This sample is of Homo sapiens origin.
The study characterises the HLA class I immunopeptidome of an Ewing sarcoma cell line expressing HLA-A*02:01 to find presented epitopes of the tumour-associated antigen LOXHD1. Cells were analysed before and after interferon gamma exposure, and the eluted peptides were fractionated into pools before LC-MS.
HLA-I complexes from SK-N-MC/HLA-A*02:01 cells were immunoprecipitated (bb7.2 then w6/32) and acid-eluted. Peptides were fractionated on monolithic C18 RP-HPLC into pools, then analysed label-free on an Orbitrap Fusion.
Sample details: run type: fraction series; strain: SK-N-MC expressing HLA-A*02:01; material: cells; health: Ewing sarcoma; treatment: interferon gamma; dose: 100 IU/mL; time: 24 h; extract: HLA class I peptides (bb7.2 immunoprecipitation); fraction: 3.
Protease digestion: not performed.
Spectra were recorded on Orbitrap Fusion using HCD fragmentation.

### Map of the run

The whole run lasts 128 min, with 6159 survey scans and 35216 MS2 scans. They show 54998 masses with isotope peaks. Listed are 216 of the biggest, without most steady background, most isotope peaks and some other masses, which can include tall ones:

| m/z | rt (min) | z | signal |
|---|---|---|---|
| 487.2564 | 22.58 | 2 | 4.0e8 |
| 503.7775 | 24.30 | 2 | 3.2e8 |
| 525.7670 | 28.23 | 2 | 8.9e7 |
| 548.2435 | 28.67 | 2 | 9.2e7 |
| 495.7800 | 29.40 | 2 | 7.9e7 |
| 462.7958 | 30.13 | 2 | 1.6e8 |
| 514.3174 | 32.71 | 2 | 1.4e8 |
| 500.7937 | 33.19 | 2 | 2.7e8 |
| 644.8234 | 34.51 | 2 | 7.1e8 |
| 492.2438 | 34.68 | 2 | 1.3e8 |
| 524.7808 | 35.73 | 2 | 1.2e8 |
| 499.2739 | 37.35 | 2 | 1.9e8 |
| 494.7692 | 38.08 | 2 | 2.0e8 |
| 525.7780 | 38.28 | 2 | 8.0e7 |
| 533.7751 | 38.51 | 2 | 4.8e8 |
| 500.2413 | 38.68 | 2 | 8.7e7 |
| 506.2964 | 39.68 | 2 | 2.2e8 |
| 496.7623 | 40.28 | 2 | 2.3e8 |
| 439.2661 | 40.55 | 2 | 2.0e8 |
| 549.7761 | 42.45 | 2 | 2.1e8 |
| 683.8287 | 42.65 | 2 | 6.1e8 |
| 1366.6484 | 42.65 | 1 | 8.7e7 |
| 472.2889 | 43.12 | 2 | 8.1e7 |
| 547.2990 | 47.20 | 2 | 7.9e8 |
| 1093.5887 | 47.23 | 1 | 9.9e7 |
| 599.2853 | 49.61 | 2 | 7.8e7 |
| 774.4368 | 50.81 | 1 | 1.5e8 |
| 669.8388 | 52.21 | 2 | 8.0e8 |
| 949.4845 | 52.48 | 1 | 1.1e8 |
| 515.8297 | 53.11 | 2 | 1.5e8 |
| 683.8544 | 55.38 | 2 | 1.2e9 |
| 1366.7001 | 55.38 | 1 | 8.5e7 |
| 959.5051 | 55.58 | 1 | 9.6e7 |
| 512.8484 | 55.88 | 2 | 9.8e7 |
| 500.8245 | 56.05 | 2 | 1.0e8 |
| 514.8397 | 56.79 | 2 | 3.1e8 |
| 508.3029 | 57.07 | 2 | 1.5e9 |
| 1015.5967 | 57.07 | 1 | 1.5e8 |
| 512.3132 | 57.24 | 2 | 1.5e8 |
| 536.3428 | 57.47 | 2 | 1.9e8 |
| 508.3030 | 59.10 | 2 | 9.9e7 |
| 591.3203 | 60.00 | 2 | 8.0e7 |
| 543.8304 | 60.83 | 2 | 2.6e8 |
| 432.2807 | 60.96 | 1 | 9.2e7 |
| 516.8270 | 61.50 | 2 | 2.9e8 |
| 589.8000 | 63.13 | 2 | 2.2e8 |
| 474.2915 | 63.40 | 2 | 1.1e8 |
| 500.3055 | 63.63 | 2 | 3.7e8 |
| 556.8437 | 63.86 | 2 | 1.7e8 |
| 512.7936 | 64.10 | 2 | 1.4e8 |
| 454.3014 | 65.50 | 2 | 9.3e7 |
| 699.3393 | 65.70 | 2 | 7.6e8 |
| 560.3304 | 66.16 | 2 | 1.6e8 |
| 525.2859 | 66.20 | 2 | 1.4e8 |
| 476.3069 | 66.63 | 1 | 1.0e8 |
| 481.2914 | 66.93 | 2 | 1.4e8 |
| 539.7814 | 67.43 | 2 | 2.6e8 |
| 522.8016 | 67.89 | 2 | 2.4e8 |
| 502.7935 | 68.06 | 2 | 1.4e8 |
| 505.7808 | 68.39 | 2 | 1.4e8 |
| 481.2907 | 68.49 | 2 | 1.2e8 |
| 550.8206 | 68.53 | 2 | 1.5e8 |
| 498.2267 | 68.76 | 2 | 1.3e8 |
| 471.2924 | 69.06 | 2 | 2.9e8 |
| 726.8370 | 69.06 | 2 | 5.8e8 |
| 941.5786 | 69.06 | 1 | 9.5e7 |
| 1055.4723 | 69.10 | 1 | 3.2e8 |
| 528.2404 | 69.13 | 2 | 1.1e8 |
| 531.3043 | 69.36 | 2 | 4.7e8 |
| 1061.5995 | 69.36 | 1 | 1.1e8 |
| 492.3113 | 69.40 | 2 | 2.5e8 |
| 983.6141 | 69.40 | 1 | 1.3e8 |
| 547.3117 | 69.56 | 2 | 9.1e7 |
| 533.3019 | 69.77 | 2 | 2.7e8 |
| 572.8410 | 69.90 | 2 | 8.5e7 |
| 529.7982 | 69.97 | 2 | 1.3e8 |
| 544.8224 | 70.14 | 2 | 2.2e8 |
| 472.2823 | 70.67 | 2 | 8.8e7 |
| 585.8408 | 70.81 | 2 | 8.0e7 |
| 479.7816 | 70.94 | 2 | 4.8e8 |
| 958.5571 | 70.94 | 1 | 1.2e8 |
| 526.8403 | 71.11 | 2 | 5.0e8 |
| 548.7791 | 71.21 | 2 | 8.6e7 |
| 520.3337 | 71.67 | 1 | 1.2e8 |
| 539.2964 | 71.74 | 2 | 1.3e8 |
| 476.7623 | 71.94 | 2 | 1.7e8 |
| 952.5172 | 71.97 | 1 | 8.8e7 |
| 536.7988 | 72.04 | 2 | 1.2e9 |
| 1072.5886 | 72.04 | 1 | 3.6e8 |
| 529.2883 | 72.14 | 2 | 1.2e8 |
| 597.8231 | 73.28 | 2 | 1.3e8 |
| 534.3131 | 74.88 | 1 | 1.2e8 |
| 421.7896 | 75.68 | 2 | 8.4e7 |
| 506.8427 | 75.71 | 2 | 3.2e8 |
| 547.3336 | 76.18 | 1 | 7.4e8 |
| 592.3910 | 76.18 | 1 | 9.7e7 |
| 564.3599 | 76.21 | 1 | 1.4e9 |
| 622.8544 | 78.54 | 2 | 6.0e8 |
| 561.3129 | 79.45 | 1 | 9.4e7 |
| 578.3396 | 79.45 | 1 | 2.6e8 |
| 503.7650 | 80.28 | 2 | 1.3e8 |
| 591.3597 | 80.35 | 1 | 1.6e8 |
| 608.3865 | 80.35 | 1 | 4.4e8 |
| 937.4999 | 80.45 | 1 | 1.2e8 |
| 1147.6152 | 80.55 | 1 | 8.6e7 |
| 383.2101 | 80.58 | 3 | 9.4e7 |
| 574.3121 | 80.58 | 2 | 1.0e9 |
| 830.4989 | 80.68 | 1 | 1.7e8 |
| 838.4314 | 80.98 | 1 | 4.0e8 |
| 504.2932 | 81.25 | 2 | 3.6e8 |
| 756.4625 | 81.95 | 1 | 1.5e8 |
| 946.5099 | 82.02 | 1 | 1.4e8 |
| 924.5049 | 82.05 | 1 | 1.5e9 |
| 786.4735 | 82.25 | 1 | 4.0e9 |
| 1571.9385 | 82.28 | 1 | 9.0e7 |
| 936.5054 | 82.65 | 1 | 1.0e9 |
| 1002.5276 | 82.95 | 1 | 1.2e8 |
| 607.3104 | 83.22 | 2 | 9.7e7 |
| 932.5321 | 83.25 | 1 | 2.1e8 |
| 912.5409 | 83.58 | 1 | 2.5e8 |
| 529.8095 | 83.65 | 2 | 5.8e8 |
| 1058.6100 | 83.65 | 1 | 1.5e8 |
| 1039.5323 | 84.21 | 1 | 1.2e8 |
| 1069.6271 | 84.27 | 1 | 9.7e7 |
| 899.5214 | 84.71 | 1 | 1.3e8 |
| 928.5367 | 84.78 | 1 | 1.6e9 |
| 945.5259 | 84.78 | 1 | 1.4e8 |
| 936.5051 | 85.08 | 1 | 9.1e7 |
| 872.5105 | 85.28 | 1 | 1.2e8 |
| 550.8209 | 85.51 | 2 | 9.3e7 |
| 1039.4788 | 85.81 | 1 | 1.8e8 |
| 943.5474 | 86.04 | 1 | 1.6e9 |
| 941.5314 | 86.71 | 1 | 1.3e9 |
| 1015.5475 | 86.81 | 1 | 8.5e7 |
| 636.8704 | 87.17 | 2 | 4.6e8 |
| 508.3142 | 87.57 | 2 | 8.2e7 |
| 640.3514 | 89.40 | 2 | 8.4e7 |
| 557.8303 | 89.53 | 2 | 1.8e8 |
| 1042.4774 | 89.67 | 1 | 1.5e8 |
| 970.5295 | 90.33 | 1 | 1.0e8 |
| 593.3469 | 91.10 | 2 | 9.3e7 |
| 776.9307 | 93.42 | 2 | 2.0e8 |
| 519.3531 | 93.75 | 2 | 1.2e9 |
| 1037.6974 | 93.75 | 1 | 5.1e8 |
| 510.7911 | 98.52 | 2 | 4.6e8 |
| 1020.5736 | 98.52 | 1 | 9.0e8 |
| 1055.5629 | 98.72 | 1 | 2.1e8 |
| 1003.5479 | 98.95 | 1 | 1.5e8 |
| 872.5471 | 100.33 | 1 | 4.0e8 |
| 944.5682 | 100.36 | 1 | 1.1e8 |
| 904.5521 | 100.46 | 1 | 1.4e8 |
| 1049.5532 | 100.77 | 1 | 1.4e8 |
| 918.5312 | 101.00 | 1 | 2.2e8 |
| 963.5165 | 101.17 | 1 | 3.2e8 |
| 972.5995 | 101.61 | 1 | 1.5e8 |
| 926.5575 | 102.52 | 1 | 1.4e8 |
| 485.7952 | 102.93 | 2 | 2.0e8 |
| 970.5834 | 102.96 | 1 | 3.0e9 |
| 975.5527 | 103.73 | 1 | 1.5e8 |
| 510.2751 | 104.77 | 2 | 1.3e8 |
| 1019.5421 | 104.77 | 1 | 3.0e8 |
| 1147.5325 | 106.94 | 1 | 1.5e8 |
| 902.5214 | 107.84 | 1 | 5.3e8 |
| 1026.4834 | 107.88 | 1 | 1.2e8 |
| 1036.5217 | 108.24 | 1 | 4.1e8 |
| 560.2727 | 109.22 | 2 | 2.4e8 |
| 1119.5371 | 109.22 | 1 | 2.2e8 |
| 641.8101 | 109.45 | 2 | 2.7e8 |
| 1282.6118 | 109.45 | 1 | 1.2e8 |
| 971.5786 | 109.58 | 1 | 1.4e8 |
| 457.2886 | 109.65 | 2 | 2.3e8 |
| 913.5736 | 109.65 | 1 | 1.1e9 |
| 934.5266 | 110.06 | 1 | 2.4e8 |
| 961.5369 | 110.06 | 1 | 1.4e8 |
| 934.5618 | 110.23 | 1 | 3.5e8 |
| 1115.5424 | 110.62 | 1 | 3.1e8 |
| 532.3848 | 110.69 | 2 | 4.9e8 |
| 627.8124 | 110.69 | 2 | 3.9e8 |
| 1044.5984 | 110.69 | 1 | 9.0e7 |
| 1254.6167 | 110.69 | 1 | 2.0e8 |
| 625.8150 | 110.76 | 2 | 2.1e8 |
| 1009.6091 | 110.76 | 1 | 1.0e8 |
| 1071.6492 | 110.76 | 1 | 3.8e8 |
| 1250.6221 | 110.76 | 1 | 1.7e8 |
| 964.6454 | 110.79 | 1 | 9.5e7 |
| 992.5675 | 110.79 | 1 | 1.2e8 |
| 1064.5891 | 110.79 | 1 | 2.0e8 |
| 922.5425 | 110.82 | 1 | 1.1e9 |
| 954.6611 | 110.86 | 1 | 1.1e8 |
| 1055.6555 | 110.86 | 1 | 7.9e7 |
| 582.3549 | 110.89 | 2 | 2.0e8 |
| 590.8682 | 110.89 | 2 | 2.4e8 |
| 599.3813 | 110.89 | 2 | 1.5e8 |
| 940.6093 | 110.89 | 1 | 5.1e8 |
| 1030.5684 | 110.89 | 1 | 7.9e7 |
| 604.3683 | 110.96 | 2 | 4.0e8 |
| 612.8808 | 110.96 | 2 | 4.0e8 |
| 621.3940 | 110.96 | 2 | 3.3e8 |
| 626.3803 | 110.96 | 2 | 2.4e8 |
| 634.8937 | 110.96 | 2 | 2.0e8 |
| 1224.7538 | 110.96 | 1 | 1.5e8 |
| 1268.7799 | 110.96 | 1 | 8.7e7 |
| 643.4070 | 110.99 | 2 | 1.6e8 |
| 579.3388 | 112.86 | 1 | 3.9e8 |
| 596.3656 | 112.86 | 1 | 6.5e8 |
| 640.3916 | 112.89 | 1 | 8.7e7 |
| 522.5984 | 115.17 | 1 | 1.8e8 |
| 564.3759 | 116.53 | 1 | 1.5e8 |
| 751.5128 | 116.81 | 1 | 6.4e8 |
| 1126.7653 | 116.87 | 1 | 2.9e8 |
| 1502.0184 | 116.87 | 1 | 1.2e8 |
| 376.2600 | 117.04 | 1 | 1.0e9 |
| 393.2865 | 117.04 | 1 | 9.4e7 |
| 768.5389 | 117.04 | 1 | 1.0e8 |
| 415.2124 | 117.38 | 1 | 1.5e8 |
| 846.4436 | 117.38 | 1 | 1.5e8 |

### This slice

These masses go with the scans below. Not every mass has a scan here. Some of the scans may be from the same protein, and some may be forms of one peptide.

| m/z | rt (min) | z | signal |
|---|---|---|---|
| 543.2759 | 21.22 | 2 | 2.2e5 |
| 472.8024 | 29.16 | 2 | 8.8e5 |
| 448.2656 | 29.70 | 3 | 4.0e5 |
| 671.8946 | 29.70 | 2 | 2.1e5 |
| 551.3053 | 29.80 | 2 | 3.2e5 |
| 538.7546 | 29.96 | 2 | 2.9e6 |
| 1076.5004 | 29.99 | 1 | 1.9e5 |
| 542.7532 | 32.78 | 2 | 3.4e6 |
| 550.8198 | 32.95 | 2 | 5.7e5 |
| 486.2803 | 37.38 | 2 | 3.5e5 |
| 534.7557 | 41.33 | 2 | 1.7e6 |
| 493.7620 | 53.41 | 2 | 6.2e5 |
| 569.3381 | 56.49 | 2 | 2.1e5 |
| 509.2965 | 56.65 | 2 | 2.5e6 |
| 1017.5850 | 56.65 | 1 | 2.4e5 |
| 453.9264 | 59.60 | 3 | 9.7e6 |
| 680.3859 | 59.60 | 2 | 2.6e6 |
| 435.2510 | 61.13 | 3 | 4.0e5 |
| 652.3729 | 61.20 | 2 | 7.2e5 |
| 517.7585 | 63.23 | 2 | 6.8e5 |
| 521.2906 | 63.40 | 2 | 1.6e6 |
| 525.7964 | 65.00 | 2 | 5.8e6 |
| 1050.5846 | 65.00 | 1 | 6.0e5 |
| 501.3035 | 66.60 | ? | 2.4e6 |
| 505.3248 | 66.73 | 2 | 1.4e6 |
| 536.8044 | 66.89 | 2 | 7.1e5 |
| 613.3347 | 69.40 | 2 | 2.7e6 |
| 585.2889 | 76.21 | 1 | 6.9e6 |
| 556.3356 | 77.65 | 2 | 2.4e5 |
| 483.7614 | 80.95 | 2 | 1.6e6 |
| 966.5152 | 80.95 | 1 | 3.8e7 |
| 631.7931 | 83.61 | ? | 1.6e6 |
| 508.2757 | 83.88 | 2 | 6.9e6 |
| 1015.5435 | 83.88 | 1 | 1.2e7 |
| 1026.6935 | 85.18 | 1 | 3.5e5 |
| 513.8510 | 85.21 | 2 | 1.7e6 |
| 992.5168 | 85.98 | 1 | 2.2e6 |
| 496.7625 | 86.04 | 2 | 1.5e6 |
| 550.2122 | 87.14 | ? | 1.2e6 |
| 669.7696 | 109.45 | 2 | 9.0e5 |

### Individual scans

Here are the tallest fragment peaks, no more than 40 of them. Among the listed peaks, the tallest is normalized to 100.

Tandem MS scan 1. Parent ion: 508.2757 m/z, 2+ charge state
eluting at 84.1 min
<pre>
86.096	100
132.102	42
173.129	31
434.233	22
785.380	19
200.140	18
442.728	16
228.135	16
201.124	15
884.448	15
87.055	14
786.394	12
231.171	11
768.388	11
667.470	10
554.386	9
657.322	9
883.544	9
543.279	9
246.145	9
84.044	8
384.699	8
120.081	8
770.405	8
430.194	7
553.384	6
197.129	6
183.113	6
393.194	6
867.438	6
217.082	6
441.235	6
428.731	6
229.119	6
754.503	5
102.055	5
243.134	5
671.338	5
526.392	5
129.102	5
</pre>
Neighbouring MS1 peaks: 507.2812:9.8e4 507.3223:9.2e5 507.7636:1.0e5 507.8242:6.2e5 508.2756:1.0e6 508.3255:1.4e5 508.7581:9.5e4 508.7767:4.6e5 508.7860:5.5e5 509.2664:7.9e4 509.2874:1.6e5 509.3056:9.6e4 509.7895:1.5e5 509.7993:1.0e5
Likeliest peptide: NLSDIQNVL
Estimated probability: 98%
From: Zinc finger E-box-binding homeobox 1 (ZEB1, P37275)
Peak labels: 84.044 is Q-NH3 immonium, 86.096 is L/I immonium, 87.055 is a1, 132.102 is y1, 173.129 is internal LS-CO, 183.113 is internal LS-H2O, 200.140 is a2, 201.124 is internal LS, 228.135 is b2, 229.119 is internal DI, 231.171 is y2, 430.194 is b4, 543.279 is b5, 671.338 is b6, 770.405 is y7-H2O, 785.380 is b7, 884.448 is b8

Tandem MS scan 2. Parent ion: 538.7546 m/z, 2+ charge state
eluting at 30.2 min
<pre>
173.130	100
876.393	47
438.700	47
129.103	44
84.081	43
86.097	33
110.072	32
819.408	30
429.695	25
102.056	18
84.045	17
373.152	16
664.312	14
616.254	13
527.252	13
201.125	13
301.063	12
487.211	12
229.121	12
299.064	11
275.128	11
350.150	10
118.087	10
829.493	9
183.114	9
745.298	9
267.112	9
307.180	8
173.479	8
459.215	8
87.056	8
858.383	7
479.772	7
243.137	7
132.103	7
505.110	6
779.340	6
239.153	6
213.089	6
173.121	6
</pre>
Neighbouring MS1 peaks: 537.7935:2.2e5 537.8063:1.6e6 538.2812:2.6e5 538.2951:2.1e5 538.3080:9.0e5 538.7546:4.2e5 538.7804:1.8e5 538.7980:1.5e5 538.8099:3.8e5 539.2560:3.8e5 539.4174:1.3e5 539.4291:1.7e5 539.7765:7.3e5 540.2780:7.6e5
Likeliest peptide: SLPDHHEEL
Estimated probability: 98%
From: Nesprin-1 (SYNE1, Q8NF91)
Peak labels: 84.045 is E-H2O immonium, 86.097 is L/I immonium, 102.056 is E immonium, 110.072 is H immonium, 132.103 is y1, 173.130 is a2, 183.114 is b2-H2O, 201.125 is b2, 213.089 is internal PD, 243.137 is y2-H2O, 267.112 is internal HE, 275.128 is internal HH, 350.150 is internal PDH, 429.695 is y7-H2O²⁺, 438.700 is y7²⁺, 487.211 is internal PDHH, 527.252 is y4, 616.254 is internal PDHHE, 664.312 is y5, 745.298 is internal PDHHEE, 779.340 is y6, 858.383 is y7-H2O, 876.393 is y7

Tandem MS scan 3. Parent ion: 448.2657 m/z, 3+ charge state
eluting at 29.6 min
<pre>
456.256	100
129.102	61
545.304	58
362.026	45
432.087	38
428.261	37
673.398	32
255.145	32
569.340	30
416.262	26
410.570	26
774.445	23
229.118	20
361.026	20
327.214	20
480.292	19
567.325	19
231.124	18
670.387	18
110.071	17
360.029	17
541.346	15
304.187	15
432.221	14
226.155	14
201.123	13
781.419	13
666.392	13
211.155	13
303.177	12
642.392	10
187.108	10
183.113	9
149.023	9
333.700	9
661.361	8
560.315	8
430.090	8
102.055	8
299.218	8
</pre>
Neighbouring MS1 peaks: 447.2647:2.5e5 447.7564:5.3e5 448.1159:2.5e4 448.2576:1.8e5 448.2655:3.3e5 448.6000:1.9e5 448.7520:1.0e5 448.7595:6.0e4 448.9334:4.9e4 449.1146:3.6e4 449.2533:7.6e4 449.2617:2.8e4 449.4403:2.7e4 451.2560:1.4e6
Likeliest peptide: RVAEITKEQRL
Estimated probability: 98%
From: DISP complex protein LRCH3 (LRCH3, Q96II8)
Peak labels: 102.055 is E immonium, 299.218 is a3, 327.214 is b3, 416.262 is y3, 428.261 is a4, 456.256 is b4, 541.346 is a5, 545.304 is y4, 569.340 is b5, 642.392 is a6, 670.387 is b6, 673.398 is y5, 774.445 is y6

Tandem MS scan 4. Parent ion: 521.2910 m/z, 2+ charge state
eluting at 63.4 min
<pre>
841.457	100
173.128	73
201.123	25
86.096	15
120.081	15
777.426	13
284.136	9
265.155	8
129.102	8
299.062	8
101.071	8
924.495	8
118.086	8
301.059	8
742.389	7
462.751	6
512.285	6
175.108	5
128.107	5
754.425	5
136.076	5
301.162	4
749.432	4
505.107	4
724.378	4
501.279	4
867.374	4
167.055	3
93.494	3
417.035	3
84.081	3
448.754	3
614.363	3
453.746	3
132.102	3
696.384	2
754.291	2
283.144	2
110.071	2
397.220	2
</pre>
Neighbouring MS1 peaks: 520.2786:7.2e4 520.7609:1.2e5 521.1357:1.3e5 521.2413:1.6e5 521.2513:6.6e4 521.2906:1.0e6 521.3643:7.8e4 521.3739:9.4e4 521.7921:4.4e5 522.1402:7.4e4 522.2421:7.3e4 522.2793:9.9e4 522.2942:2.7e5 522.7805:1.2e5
Likeliest peptide: TVSGRIYFV
Estimated probability: 99%
From: E3 ubiquitin-protein ligase SMURF1 (SMURF1, Q9HCE7)
Peak labels: 86.096 is L/I immonium, 118.086 is y1, 120.081 is F immonium, 136.076 is Y immonium, 173.128 is a2, 201.123 is b2, 265.155 is y2, 301.162 is internal SGR, 453.746 is b8-H2O²⁺, 462.751 is b8²⁺, 501.279 is b5, 512.285 is p-H2O²⁺, 614.363 is b6, 749.432 is a7, 754.425 is y6, 777.426 is b7, 841.457 is y7, 924.495 is b8

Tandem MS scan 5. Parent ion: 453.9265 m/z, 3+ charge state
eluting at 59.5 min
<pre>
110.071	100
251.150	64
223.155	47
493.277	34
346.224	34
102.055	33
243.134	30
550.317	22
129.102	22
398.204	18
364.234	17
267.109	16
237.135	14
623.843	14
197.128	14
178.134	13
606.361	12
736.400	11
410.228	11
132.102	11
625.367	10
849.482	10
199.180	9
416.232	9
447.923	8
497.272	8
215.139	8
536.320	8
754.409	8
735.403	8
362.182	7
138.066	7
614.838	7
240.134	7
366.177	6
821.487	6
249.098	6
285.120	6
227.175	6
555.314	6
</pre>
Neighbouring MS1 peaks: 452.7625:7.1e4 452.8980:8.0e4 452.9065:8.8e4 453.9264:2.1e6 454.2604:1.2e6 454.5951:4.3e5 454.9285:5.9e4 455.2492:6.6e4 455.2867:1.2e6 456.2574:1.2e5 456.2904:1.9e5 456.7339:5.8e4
Likeliest peptide: HLLELEKVHEL
Estimated probability: 99%
From: Homeobox protein Meis2 (MEIS2, O14770) (or a close relative)
Peak labels: 102.055 is E immonium, 110.071 is H immonium, 132.102 is y1, 199.180 is internal LL-CO, 223.155 is a2, 227.175 is internal LL, 237.135 is internal VH, 240.134 is y4-H2O²⁺, 243.134 is y2-H2O, 249.098 is internal HE-H2O, 251.150 is b2, 267.109 is internal HE, 346.224 is b3-H2O, 364.234 is b3, 366.177 is internal VHE, 398.204 is y3, 447.923 is p-H2O³⁺, 493.277 is b4, 497.272 is y4, 550.317 is b9²⁺, 555.314 is y9²⁺, 606.361 is b5, 614.838 is b10²⁺, 625.367 is y5, 735.403 is b6, 736.400 is y6-H2O, 754.409 is y6, 849.482 is y7-H2O

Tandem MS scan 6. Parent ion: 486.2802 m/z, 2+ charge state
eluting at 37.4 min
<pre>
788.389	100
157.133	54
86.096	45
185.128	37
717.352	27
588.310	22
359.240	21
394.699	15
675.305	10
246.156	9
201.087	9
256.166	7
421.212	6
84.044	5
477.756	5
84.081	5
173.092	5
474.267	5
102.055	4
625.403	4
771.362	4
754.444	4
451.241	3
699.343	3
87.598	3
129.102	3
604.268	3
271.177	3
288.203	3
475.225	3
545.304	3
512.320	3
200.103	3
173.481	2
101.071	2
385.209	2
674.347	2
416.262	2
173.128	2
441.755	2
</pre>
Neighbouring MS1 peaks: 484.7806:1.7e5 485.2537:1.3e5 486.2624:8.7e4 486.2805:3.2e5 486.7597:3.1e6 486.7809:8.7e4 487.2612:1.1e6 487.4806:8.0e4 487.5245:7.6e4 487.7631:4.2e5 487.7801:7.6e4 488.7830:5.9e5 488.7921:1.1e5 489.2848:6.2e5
Likeliest peptide: KLQAALEQA
Estimated probability: 75%
Alternative assignments: none of these (25%)
From: Nesprin-1 (SYNE1, Q8NF91) (or a close relative), if the peptide is right
Peak labels: 84.044 is E-H2O immonium, 84.081 is K-NH3 immonium, 86.096 is L/I immonium, 101.071 is Q immonium, 102.055 is E immonium, 200.103 is y2-H2O, 201.087 is y2-NH3, 441.755 is b8²⁺, 512.320 is b5, 625.403 is b6, 754.444 is b7
Probably mixed in: ALAENDARL (2+), giving 185.128 is b2, 256.166 is b3, 288.203 is y2, 359.240 is y3, 385.209 is b4, 474.267 is y4, 588.310 is y5, 717.352 is y6, 788.389 is y7

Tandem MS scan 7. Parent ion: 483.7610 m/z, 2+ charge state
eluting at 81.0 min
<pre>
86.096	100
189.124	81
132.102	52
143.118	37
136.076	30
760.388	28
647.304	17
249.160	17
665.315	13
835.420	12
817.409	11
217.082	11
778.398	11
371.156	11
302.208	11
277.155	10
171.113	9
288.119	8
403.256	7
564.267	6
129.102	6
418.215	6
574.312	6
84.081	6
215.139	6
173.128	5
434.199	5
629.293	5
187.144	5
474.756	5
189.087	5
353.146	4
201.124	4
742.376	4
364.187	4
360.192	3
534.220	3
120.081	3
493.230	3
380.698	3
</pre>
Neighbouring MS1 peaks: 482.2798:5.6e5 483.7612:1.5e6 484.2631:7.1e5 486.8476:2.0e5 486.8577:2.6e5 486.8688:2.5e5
Likeliest peptide: YLSEATIGL
Estimated probability: 95%
From: GDP-Man:Man(3)GlcNAc(2)-PP-Dol alpha-1,2-mannosyltransferase (ALG11, Q2TAA5)
Peak labels: 86.096 is L/I immonium, 132.102 is y1, 136.076 is Y immonium, 171.113 is y2-H2O, 173.128 is internal LS-CO, 187.144 is internal TI-CO, 189.087 is internal SE-CO, 189.124 is y2, 201.124 is internal LS, 215.139 is internal TI, 217.082 is internal SE, 249.160 is a2, 277.155 is b2, 288.119 is internal SEA, 302.208 is y3, 364.187 is b3, 403.256 is y4, 474.756 is p-H2O²⁺, 493.230 is b4, 564.267 is b5, 647.304 is b6-H2O, 665.315 is b6, 760.388 is b7-H2O, 778.398 is b7, 817.409 is b8-H2O, 835.420 is b8

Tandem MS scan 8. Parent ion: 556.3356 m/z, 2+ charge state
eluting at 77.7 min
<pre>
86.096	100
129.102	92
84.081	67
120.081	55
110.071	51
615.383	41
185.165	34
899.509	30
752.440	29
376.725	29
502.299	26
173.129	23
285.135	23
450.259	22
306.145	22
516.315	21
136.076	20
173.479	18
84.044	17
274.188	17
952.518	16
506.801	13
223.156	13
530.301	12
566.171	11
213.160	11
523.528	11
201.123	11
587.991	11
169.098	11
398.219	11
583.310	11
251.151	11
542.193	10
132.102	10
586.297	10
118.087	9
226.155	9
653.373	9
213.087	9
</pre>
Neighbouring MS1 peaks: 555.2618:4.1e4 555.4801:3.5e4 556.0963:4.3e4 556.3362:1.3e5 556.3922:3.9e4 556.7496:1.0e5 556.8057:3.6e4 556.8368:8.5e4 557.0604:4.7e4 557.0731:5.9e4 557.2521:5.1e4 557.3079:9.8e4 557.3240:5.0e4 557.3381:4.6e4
Likeliest peptide: VLFHLLDRV
Estimated probability: 99%
From: Protein MON2 homolog (MON2, Q7Z3U7)
Peak labels: 86.096 is L/I immonium, 110.071 is H immonium, 118.087 is y1, 120.081 is F immonium, 185.165 is a2, 213.160 is b2, 223.156 is internal HL-CO, 251.151 is internal HL, 274.188 is y2, 285.135 is internal FH, 376.725 is y6²⁺, 398.219 is internal LFH, 450.259 is y7²⁺, 502.299 is y4, 506.801 is y8²⁺, 615.383 is y5, 752.440 is y6, 899.509 is y7

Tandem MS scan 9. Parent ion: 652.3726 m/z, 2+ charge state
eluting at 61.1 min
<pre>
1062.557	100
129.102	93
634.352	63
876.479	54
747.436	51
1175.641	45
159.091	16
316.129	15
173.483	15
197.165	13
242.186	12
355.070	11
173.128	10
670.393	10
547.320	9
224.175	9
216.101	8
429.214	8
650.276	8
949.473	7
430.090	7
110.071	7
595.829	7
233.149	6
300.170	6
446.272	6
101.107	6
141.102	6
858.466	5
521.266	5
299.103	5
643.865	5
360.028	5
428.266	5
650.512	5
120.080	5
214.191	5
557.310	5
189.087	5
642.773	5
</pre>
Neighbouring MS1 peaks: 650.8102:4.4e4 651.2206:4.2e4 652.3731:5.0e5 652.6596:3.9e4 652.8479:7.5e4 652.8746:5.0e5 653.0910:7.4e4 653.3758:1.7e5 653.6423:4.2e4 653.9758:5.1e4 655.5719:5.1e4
Likeliest peptide: KLWEISTGRTL
Estimated probability: 99%
From: Cleavage stimulation factor subunit 1 (CSTF1, Q05048)
Peak labels: 101.107 is a1, 159.091 is W immonium, 189.087 is internal ST, 214.191 is a2, 224.175 is b2-H2O, 233.149 is y2, 242.186 is b2, 300.170 is internal LW, 316.129 is internal WE, 428.266 is b3, 429.214 is internal LWE, 446.272 is y4, 547.320 is y5, 557.310 is b4, 634.352 is y6, 643.865 is p-NH3²⁺, 670.393 is b5, 747.436 is y7, 858.466 is b7, 876.479 is y8, 1062.557 is y9, 1175.641 is y10

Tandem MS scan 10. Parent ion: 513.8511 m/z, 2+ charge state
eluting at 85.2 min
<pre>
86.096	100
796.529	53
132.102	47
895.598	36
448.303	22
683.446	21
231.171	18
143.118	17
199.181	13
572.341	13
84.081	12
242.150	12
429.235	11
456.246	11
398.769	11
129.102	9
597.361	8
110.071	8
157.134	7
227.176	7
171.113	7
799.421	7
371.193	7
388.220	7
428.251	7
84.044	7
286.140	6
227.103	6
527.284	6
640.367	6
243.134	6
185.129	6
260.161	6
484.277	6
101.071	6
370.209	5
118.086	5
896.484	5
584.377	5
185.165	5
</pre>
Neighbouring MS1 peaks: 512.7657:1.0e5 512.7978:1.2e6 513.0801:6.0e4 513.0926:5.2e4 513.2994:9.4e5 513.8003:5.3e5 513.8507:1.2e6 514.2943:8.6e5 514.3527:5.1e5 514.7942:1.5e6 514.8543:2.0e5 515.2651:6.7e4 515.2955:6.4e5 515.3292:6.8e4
Likeliest peptide: KLLQTVLVL
Estimated probability: 99%
From: Protein MON2 homolog (MON2, Q7Z3U7)
Peak labels: 84.044 is Q-NH3 immonium, 84.081 is K-NH3 immonium, 86.096 is L/I immonium, 101.071 is Q immonium, 132.102 is y1, 231.171 is y2, 242.150 is internal LQ, 398.769 is b7²⁺, 448.303 is b8²⁺, 584.377 is b5, 683.446 is b6, 796.529 is b7, 895.598 is b8
Probably mixed in: IIAEGIPEAL (2+), giving 227.176 is b2, 429.235 is y4, 484.277 is b5, 597.361 is b6, 799.421 is y8

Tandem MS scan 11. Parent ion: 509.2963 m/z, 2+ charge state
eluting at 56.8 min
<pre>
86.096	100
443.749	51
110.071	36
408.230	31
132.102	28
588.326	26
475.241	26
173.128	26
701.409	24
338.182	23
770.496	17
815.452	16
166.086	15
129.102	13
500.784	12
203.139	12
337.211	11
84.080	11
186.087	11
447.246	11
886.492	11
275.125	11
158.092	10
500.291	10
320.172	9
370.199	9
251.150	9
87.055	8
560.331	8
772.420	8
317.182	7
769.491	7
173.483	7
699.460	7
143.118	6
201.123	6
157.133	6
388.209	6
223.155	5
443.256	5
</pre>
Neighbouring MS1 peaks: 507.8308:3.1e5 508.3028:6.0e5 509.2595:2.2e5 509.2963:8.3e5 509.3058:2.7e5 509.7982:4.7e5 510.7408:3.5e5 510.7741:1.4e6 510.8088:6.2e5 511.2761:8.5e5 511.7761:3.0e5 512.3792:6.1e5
Likeliest peptide: SLHHLINAL
Estimated probability: 99%
From: Protein MON2 homolog (MON2, Q7Z3U7)
Peak labels: 86.096 is L/I immonium, 87.055 is N immonium, 110.071 is H immonium, 132.102 is y1, 158.092 is internal NA-CO, 173.128 is a2, 186.087 is internal NA, 201.123 is b2, 203.139 is y2, 223.155 is internal LH-CO, 251.150 is internal LH, 275.125 is internal HH, 317.182 is y3, 320.172 is b3-H2O, 338.182 is b3, 388.209 is internal LHH, 408.230 is b7²⁺, 443.749 is b8²⁺, 447.246 is a4, 475.241 is b4, 500.291 is p-H2O²⁺, 500.784 is p-NH3²⁺, 560.331 is a5, 588.326 is b5, 701.409 is b6, 815.452 is b7, 886.492 is b8

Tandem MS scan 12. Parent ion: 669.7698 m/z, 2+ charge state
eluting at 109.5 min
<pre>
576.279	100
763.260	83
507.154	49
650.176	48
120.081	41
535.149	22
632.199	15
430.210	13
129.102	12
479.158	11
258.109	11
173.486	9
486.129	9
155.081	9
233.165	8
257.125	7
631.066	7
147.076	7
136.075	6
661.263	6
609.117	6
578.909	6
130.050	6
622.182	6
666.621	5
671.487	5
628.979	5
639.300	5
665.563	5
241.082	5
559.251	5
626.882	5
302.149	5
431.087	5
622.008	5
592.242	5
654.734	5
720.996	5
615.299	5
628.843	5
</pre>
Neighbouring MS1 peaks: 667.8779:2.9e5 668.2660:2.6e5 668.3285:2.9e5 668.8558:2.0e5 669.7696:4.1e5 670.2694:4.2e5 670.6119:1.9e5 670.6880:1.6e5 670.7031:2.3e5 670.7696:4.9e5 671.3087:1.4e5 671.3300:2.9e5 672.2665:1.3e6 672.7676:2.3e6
Likeliest peptide: no confident match

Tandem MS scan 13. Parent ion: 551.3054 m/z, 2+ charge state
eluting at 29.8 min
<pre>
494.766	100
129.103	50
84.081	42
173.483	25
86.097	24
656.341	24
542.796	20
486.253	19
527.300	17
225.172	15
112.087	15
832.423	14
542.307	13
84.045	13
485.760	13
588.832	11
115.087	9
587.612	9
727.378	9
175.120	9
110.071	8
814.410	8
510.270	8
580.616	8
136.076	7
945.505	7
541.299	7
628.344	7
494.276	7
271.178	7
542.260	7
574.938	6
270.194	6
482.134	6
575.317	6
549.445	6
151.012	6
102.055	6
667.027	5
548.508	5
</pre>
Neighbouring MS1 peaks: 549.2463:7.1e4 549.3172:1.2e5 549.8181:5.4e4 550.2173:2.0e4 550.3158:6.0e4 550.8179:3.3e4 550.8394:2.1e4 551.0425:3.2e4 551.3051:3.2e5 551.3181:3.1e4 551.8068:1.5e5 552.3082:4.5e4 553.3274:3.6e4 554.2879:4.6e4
Likeliest peptide: RLQEEASRL
Estimated probability: 99%
From: Nesprin-1 (SYNE1, Q8NF91)
Peak labels: 84.045 is E-H2O immonium, 86.097 is L/I immonium, 102.055 is E immonium, 112.087 is R-NH3 immonium, 270.194 is b2, 271.178 is y2-NH3, 485.760 is b8²⁺, 510.270 is b4-NH3, 527.300 is b4, 542.307 is p-H2O²⁺, 542.796 is p-NH3²⁺, 575.317 is y5, 628.344 is a5, 656.341 is b5, 727.378 is b6, 814.410 is b7, 832.423 is y7, 945.505 is y8

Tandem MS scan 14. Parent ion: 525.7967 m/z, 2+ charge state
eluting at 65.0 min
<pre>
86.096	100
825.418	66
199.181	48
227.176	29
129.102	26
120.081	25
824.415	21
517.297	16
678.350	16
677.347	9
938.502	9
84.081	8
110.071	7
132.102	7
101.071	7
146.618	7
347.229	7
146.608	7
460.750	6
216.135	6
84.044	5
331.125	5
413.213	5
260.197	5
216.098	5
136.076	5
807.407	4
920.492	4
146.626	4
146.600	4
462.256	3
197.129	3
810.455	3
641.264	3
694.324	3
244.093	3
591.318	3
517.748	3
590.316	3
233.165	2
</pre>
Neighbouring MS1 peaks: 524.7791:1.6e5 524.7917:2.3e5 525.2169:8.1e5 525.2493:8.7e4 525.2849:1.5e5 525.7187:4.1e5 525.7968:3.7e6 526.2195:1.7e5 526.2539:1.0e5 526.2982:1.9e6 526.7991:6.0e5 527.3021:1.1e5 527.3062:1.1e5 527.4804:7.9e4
Likeliest peptide: LLFSQDSKL
Estimated probability: 99%
From: Nuclear pore complex protein Nup153 (NUP153, P49790)
Peak labels: 84.044 is Q-NH3 immonium, 84.081 is K-NH3 immonium, 86.096 is L/I immonium, 101.071 is Q immonium, 120.081 is F immonium, 132.102 is y1, 199.181 is a2, 216.098 is internal SQ, 216.135 is internal SK, 227.176 is b2, 244.093 is internal QD, 260.197 is y2, 331.125 is internal SQD, 347.229 is y3, 462.256 is y4, 590.316 is y5, 677.347 is y6, 824.415 is y7

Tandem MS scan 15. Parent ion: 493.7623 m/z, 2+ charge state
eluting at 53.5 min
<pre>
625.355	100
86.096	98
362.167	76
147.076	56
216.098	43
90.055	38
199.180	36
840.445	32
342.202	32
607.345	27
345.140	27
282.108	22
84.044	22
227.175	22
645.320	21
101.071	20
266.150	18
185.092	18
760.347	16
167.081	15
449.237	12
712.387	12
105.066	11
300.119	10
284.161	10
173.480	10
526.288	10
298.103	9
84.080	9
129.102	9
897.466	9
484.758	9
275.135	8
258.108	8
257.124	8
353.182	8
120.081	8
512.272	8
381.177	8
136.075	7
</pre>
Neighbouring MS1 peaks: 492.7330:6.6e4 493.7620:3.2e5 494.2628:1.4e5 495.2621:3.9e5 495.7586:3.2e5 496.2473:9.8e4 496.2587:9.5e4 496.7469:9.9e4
Likeliest peptide: LLDPSVSQGA
Estimated probability: 99%
From: Homeobox protein Meis2 (MEIS2, O14770)
Peak labels: 84.044 is Q-NH3 immonium, 86.096 is L/I immonium, 90.055 is y1, 101.071 is Q immonium, 147.076 is y2, 167.081 is internal PS-H2O, 185.092 is internal PS, 199.180 is a2, 216.098 is internal SQ, 227.175 is b2, 257.124 is y3-H2O, 258.108 is y3-NH3, 266.150 is internal PSV-H2O, 275.135 is y3, 282.108 is internal DPS-H2O, 284.161 is internal PSV, 300.119 is internal DPS, 342.202 is b3, 345.140 is y4-NH3, 362.167 is y4, 484.758 is p-H2O²⁺, 526.288 is b5, 607.345 is b6-H2O, 625.355 is b6, 645.320 is y7, 712.387 is b7, 760.347 is y8, 840.445 is b8, 897.466 is b9

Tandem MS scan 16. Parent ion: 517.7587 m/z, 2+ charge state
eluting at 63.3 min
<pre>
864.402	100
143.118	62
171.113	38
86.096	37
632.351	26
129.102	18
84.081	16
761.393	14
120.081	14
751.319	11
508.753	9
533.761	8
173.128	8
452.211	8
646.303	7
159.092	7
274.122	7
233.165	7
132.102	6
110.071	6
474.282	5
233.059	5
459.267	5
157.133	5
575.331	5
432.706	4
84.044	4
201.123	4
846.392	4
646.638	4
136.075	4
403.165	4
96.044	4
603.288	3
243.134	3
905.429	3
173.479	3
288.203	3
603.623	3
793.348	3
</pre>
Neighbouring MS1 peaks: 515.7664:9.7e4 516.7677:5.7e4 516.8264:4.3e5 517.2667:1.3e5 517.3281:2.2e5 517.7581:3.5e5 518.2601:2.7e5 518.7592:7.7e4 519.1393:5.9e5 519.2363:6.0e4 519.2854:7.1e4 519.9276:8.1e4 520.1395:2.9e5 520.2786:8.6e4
Likeliest peptide: AVCEGTWRL
Estimated probability: 99%
From: Long-chain fatty acid transport protein 5 (SLC27A5, Q9Y2P5)
Peak labels: 84.044 is E-H2O immonium, 86.096 is L/I immonium, 132.102 is y1, 143.118 is a2, 159.092 is W immonium, 171.113 is b2, 233.059 is internal CE, 274.122 is b3, 288.203 is y2, 403.165 is b4, 432.706 is y7²⁺, 452.211 is b8²⁺, 474.282 is y3, 508.753 is p-H2O²⁺, 575.331 is y4, 632.351 is y5, 761.393 is y6, 846.392 is y7-H2O, 864.402 is y7

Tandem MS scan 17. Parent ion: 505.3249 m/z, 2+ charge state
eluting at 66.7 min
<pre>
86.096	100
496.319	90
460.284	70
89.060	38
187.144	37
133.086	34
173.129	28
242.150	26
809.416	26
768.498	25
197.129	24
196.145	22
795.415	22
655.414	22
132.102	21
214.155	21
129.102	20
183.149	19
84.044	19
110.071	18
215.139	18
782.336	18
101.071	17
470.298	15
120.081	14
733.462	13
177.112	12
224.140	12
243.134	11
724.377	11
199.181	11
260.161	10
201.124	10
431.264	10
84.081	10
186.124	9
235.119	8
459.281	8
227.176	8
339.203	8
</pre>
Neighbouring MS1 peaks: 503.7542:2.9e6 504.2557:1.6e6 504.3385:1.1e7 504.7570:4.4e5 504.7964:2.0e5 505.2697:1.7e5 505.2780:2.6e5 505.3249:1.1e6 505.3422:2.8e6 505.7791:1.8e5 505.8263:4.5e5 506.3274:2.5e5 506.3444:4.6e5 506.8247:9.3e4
Likeliest peptide: QLLGKPIQL
Estimated probability: 99%
From: E3 ubiquitin-protein ligase SMURF1 (SMURF1, Q9HCE7)
Peak labels: 84.044 is Q-NH3 immonium, 84.081 is K-NH3 immonium, 86.096 is L/I immonium, 101.071 is a1, 132.102 is y1, 186.124 is internal GK, 199.181 is internal LL-CO, 214.155 is a2, 224.140 is b2-H2O, 227.176 is internal LL, 242.150 is b2, 243.134 is y2-NH3, 260.161 is y2, 339.203 is internal PIQ, 431.264 is b8-NH3²⁺, 470.298 is y4, 496.319 is p-H2O²⁺, 655.414 is y6, 733.462 is b7-NH3, 768.498 is y7

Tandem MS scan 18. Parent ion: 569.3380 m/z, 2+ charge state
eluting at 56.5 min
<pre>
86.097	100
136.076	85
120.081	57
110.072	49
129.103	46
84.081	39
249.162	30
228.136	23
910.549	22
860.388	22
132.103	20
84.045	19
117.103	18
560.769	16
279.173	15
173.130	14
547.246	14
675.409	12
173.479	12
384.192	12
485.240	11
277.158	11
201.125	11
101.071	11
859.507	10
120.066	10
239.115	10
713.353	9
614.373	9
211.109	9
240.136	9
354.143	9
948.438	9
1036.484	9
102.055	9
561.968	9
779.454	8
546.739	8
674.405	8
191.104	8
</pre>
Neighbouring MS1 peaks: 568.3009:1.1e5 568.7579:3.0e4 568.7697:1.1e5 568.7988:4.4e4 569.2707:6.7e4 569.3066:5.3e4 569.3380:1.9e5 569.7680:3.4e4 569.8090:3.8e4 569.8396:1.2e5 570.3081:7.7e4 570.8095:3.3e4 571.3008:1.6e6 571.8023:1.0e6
Likeliest peptide: VQFKEKVFL
Estimated probability: 40%
Alternative assignments: none of these (60%)
From: Nesprin-1 (SYNE1, Q8NF91), if the peptide is right
Peak labels: 84.045 is E-H2O immonium, 84.081 is K-NH3 immonium, 86.097 is L/I immonium, 101.071 is Q immonium, 102.055 is E immonium, 120.081 is F immonium, 132.103 is y1, 211.109 is b2-NH3, 228.136 is b2, 279.173 is y2, 859.507 is b7, 910.549 is y7
Probably mixed in: YLM[Oxidation]EVTHDL (2+), giving 277.158 is b2, 384.192 is y3, 485.240 is y4, 713.353 is y6, 860.388 is y7

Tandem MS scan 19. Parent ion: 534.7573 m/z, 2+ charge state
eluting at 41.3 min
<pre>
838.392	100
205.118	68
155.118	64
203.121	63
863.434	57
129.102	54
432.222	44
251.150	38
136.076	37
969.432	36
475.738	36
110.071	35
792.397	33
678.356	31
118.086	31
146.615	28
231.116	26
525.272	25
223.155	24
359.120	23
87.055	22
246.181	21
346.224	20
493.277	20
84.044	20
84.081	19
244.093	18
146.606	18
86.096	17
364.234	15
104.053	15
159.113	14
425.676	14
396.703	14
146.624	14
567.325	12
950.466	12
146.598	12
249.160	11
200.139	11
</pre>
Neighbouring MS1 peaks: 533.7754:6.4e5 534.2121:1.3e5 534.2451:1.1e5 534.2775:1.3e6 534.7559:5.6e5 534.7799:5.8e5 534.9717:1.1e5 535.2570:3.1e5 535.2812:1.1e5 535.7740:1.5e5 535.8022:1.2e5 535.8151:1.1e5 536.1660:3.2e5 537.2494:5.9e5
Likeliest peptide: VMDQDYAKV
Estimated probability: 99%
From: ER membrane protein complex subunit 1 (EMC1, Q8N766)
Peak labels: 84.044 is Q-NH3 immonium, 84.081 is K-NH3 immonium, 104.053 is M immonium, 118.086 is y1, 136.076 is Y immonium, 203.121 is a2, 231.116 is b2, 246.181 is y2, 359.120 is internal DQD, 838.392 is y7, 969.432 is y8
Probably mixed in: HLLEGQNASV (2+), giving 205.118 is y2, 251.150 is b2, 364.234 is b3, 493.277 is b4, 678.356 is b6, 792.397 is b7, 863.434 is b8, 950.466 is b9

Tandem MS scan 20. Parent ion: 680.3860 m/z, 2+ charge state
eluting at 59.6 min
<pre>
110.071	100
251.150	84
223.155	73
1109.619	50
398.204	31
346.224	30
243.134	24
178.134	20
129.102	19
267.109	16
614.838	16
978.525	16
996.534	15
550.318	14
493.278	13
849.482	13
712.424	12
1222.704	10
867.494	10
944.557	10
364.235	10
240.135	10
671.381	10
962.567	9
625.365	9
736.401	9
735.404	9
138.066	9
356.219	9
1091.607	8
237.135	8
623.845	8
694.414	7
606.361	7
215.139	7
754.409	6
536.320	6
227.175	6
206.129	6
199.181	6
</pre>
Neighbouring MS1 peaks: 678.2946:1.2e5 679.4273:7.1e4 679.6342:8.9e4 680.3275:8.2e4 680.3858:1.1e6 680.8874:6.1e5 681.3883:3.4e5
The same neutral mass as scan 5, at another charge and at about the same time. Shared peaks include that scan's b4, b5, b6, b9²⁺, b10²⁺, y3, y5 and y6.
Likeliest peptide: HLLELEKVHEL
Estimated probability: 99%
From: Homeobox protein Meis2 (MEIS2, O14770) (or a close relative)
Peak labels: 110.071 is H immonium, 199.181 is internal LL-CO, 223.155 is a2, 227.175 is internal LL, 237.135 is internal VH, 243.134 is y2-H2O, 251.150 is b2, 267.109 is internal HE, 346.224 is b3-H2O, 356.219 is internal LLE, 364.235 is b3, 398.204 is y3, 493.278 is b4, 550.318 is b9²⁺, 606.361 is b5, 614.838 is b10²⁺, 625.365 is y5, 671.381 is p-H2O²⁺, 735.404 is b6, 736.401 is y6-H2O, 754.409 is y6, 849.482 is y7-H2O, 867.494 is y7, 944.557 is b8-H2O, 962.567 is b8, 978.525 is y8-H2O, 996.534 is y8, 1091.607 is y9-H2O, 1109.619 is y9, 1222.704 is y10

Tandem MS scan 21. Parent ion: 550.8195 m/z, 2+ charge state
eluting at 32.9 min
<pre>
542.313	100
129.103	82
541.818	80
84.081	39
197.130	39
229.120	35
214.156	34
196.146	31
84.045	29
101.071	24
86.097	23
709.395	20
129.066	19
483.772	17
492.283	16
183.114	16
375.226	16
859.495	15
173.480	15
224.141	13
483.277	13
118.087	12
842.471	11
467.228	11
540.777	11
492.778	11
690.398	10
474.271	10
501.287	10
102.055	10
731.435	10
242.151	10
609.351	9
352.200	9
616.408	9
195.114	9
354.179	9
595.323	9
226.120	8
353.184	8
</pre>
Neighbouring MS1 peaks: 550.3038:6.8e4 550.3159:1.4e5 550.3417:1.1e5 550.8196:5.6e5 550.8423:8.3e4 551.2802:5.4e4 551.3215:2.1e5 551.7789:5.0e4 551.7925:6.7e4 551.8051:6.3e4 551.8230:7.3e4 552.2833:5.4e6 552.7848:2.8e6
Likeliest peptide: QIQDKIKEV
Estimated probability: 99%
From: Nesprin-1 (SYNE1, Q8NF91)
Peak labels: 84.045 is E-H2O immonium, 84.081 is K-NH3 immonium, 86.097 is L/I immonium, 101.071 is a1, 102.055 is E immonium, 118.087 is y1, 214.156 is a2, 224.141 is b2-H2O, 229.120 is y2-H2O, 242.151 is b2, 352.200 is b3-H2O, 353.184 is b3-NH3, 375.226 is y3, 467.228 is b4-H2O, 483.277 is b8-H2O²⁺, 483.772 is b8-NH3²⁺, 492.283 is b8²⁺, 541.818 is p-H2O²⁺, 542.313 is p-NH3²⁺, 595.323 is b5-H2O, 616.408 is y5, 709.395 is b6-NH3, 731.435 is y6, 842.471 is y7-NH3, 859.495 is y7

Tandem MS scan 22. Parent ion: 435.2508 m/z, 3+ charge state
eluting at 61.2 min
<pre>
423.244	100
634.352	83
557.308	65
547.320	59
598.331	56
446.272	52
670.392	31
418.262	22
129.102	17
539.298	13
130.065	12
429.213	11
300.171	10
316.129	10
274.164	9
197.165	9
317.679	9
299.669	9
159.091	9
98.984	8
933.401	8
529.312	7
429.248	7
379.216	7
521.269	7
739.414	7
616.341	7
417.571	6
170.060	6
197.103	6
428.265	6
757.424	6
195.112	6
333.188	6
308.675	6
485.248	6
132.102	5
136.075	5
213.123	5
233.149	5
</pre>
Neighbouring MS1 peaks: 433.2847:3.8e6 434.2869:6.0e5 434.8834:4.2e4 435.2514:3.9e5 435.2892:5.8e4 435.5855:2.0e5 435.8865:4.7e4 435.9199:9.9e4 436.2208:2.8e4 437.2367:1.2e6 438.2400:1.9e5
The same neutral mass as scan 9, at another charge and at about the same time. The peaks in common include scan 9's b3, b4, b5, y2, y4, y5 and y6.
Likeliest peptide: KLWEISTGRTL
Estimated probability: 99%
From: Cleavage stimulation factor subunit 1 (CSTF1, Q05048)
Peak labels: 132.102 is y1, 159.091 is W immonium, 233.149 is y2, 274.164 is y5²⁺, 300.171 is internal LW, 308.675 is y6-H2O²⁺, 316.129 is internal WE, 317.679 is y6²⁺, 379.216 is b6²⁺, 428.265 is b3, 429.213 is internal LWE, 429.248 is p-H2O³⁺, 446.272 is y4, 529.312 is y5-H2O, 539.298 is b4-H2O, 547.320 is y5, 557.308 is b4, 616.341 is y6-H2O, 634.352 is y6, 670.392 is b5, 739.414 is b6-H2O, 757.424 is b6

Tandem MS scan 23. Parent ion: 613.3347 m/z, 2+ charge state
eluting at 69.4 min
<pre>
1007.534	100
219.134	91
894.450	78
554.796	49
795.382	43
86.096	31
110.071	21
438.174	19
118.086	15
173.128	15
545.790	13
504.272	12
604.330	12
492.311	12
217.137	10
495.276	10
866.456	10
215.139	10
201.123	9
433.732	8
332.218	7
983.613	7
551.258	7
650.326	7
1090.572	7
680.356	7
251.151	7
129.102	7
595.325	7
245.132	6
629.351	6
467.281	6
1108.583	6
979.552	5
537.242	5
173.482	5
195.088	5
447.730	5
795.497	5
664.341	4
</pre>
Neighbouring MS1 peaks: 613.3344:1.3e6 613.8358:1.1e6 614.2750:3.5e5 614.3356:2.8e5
Likeliest peptide: MLLHGQDVITV
Estimated probability: 99%
From: ER membrane protein complex subunit 1 (EMC1, Q8N766)
Peak labels: 86.096 is L/I immonium, 110.071 is H immonium, 118.086 is y1, 195.088 is internal HG, 201.123 is y2-H2O, 215.139 is internal IT, 217.137 is a2, 219.134 is y2, 245.132 is b2, 251.151 is internal LH, 332.218 is y3, 438.174 is internal HGQD, 447.730 is b8²⁺, 467.281 is a4, 495.276 is b4, 504.272 is b9²⁺, 545.790 is b10-H2O²⁺, 554.796 is b10²⁺, 604.330 is p-H2O²⁺, 680.356 is b6, 795.382 is b7, 866.456 is a8, 894.450 is b8, 1007.534 is b9, 1090.572 is b10-H2O, 1108.583 is b10

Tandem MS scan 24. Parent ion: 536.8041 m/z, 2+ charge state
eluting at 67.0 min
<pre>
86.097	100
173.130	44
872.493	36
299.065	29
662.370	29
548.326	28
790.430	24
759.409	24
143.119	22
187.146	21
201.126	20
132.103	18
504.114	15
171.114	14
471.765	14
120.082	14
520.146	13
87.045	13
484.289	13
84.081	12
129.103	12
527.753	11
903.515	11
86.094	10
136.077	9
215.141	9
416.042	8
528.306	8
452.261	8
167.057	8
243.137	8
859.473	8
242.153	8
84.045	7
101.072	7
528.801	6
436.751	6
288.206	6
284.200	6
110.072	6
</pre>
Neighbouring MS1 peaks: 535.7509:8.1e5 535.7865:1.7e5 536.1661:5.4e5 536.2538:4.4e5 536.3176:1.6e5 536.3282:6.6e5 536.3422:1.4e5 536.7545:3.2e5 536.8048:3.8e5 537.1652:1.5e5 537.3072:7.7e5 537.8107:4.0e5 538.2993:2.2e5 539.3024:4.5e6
Likeliest peptide: SILNERVEL
Estimated probability: 90%
From: Nesprin-1 (SYNE1, Q8NF91)
Peak labels: 84.045 is E-H2O immonium, 86.097 is L/I immonium, 132.103 is y1, 173.130 is a2, 201.126 is b2, 243.137 is y2-H2O, 436.751 is y7²⁺, 484.289 is y8-H2O²⁺, 759.409 is y6, 872.493 is y7

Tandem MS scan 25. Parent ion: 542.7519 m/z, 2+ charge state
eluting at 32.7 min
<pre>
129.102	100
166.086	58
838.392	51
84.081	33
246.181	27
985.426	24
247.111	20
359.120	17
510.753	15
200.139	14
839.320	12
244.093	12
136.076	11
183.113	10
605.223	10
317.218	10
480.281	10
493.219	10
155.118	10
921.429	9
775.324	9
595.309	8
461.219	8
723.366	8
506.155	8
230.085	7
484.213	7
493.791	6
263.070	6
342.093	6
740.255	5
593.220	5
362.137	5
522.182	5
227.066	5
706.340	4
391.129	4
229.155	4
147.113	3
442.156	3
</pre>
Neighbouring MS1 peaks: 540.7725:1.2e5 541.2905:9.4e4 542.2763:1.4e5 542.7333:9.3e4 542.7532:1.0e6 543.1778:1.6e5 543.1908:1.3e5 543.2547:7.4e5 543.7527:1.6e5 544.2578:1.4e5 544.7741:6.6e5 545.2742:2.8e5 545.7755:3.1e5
Compared with scan 19, the neutral mass is about 15.99 Da heavier. The peaks in common include scan 19's y2 and y7. Shifted by that mass: scan 19's b2 to 247.111, y8 to 985.426.
Likeliest peptide: VM[Oxidation]DQDYAKV
Estimated probability: 99%
From: ER membrane protein complex subunit 1 (EMC1, Q8N766)
Peak labels: 84.081 is K-NH3 immonium, 136.076 is Y immonium, 183.113 is b2-CH4SO, 229.155 is y2-NH3, 246.181 is y2, 247.111 is b2, 317.218 is y3, 359.120 is internal DQD, 362.137 is b3, 391.129 is internal M[Oxidation]DQ, 461.219 is y8-CH4SO²⁺, 480.281 is y4, 484.213 is b8²⁺, 493.219 is y8²⁺, 506.155 is internal M[Oxidation]DQD, 510.753 is p-CH4SO²⁺, 522.182 is internal DQDY, 595.309 is y5, 605.223 is b5, 706.340 is y6-NH3, 723.366 is y6, 775.324 is b7-CH4SO, 838.392 is y7, 839.320 is b7, 921.429 is y8-CH4SO, 985.426 is y8

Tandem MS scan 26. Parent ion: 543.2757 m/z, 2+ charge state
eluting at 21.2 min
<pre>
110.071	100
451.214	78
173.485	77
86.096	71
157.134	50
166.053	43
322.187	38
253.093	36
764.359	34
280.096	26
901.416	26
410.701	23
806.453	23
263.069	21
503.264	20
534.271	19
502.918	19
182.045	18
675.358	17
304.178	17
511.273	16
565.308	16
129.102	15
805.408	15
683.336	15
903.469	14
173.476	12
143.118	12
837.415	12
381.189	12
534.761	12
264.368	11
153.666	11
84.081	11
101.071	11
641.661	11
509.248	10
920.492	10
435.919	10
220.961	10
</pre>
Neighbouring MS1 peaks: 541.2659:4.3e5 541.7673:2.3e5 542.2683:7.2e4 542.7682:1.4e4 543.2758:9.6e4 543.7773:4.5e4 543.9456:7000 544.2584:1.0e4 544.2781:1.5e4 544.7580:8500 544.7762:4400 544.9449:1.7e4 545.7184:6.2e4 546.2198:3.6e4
Likeliest peptide: ALHDKQLNM[Oxidation]
Estimated probability: 99%
From: Nesprin-1 (SYNE1, Q8NF91)
Peak labels: 84.081 is K-NH3 immonium, 86.096 is L/I immonium, 101.071 is Q immonium, 110.071 is H immonium, 157.134 is a2, 166.053 is y1, 253.093 is internal HD, 263.069 is y2-NH3, 280.096 is y2, 304.178 is b3-H2O, 322.187 is b3, 381.189 is internal HDK, 451.214 is y7²⁺, 509.248 is internal HDKQ, 511.273 is p-CH4SO²⁺, 534.271 is p-H2O²⁺, 534.761 is p-NH3²⁺, 565.308 is b5, 675.358 is b6-H2O, 764.359 is y6, 806.453 is b7, 837.415 is y7-CH4SO, 901.416 is y7, 903.469 is b8-NH3, 920.492 is b8

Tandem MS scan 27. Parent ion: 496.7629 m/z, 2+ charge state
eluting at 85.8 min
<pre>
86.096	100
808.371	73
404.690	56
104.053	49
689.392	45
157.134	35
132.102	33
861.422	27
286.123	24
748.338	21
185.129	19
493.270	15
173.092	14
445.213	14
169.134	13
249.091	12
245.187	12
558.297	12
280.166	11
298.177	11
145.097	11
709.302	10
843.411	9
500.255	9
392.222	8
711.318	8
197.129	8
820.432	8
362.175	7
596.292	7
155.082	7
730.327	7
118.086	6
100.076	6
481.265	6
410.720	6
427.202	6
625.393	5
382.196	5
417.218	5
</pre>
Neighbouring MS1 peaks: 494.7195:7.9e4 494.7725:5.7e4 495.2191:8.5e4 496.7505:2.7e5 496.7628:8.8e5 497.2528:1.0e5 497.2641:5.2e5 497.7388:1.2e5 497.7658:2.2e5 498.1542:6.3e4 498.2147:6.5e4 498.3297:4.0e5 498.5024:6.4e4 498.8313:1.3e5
Likeliest peptide: ATMPVTM[Oxidation]LI
Estimated probability: 99%
From: Nuclear pore complex protein Nup50 (NUP50, Q9UKX7)
Peak labels: 86.096 is L/I immonium, 104.053 is M immonium, 132.102 is y1, 145.097 is a2, 155.082 is b2-H2O, 169.134 is internal PV-CO, 173.092 is b2, 197.129 is internal PV, 245.187 is y2, 249.091 is internal TM[Oxidation], 280.166 is internal PVT-H2O, 286.123 is b3-H2O, 298.177 is internal PVT, 362.175 is internal TM[Oxidation]L, 392.222 is y3, 445.213 is internal PVTM[Oxidation], 493.270 is y4, 500.255 is b5, 558.297 is internal PVTM[Oxidation]L, 625.393 is y6-CH4SO, 689.392 is y6, 730.327 is b7-H2O, 748.338 is b7, 820.432 is y7, 843.411 is b8-H2O, 861.422 is b8

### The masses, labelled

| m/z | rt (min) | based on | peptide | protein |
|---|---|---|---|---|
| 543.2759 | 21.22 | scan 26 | ALHDKQLNM[Oxidation] | SYNE1 |
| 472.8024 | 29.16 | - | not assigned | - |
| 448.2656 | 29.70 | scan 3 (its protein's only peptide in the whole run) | RVAEITKEQRL | LRCH3 (rests on one peptide) |
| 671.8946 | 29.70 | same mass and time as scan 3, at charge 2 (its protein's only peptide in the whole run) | RVAEITKEQRL | LRCH3 (rests on one peptide) |
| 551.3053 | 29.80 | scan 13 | RLQEEASRL | SYNE1 |
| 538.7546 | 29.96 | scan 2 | SLPDHHEEL | SYNE1 |
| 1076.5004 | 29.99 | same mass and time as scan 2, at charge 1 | SLPDHHEEL | SYNE1 |
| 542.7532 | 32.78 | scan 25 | VM[Oxidation]DQDYAKV | EMC1 |
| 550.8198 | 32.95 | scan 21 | QIQDKIKEV | SYNE1 |
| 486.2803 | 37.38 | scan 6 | KLQAALEQA (uncertain) | SYNE1 (or a close relative), if the peptide is right |
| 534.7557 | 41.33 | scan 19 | VMDQDYAKV | EMC1 |
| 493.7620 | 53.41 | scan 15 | LLDPSVSQGA | MEIS2 |
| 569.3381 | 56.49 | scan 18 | VQFKEKVFL (only a guess) | SYNE1, if the peptide is right |
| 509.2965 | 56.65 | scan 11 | SLHHLINAL | MON2 |
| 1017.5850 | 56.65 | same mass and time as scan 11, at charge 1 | SLHHLINAL | MON2 |
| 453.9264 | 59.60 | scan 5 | HLLELEKVHEL | MEIS2 (or a close relative) |
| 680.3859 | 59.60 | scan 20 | HLLELEKVHEL | MEIS2 (or a close relative) |
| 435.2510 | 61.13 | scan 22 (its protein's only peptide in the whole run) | KLWEISTGRTL | CSTF1 (rests on one peptide) |
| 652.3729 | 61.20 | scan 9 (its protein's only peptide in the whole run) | KLWEISTGRTL | CSTF1 (rests on one peptide) |
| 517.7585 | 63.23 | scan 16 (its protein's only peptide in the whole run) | AVCEGTWRL | SLC27A5 (rests on one peptide) |
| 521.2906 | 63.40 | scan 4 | TVSGRIYFV | SMURF1 |
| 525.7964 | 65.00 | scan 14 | LLFSQDSKL | NUP153 |
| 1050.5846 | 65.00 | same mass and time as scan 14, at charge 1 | LLFSQDSKL | NUP153 |
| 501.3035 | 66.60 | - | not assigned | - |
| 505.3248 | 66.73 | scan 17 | QLLGKPIQL | SMURF1 |
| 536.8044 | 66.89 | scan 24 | SILNERVEL | SYNE1 |
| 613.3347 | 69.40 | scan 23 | MLLHGQDVITV | EMC1 |
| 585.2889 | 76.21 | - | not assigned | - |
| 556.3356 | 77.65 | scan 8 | VLFHLLDRV | MON2 |
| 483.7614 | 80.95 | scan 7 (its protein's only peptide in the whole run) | YLSEATIGL | ALG11 (rests on one peptide) |
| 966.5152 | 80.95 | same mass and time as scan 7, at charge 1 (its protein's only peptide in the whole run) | YLSEATIGL | ALG11 (rests on one peptide) |
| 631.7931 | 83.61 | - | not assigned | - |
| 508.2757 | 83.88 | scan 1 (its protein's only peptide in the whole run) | NLSDIQNVL | ZEB1 (rests on one peptide) |
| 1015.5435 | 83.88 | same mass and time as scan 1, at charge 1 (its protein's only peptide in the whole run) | NLSDIQNVL | ZEB1 (rests on one peptide) |
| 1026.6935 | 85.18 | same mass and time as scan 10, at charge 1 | KLLQTVLVL | MON2 |
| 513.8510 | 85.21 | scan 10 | KLLQTVLVL | MON2 |
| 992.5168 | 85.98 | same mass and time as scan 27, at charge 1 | ATMPVTM[Oxidation]LI | NUP50 |
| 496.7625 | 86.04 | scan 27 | ATMPVTM[Oxidation]LI | NUP50 |
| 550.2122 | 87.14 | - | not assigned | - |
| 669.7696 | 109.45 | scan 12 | not assigned | - |

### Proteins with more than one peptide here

- Scans 2, 13, 21, 24 and 26: 5 peptides of Nesprin-1 (SYNE1, Q8NF91). These scans cover residues 5412-5420, 5714-5722, 6182-6190, 7699-7707 and 7748-7756 of its 8797 residues. Scans 6 and 18 may belong here too.
- Scans 4 and 17: 2 peptides of E3 ubiquitin-protein ligase SMURF1 (SMURF1, Q9HCE7). These scans cover residues 317-325 and 517-525 of its 757 residues.
- Scans 5, 15 and 20: 2 peptides of Homeobox protein Meis2 (MEIS2, O14770). These scans cover residues 157-167 and 348-357 of its 477 residues. 1 of the peptides could also come from a close relative.
- Scans 8, 10 and 11: 3 peptides of Protein MON2 homolog (MON2, Q7Z3U7). These scans cover residues 123-131, 764-772 and 1071-1079 of its 1717 residues.
- Scans 19, 23 and 25: 2 peptides of ER membrane protein complex subunit 1 (EMC1, Q8N766). These scans cover residues 90-100 and 631-639 of its 993 residues.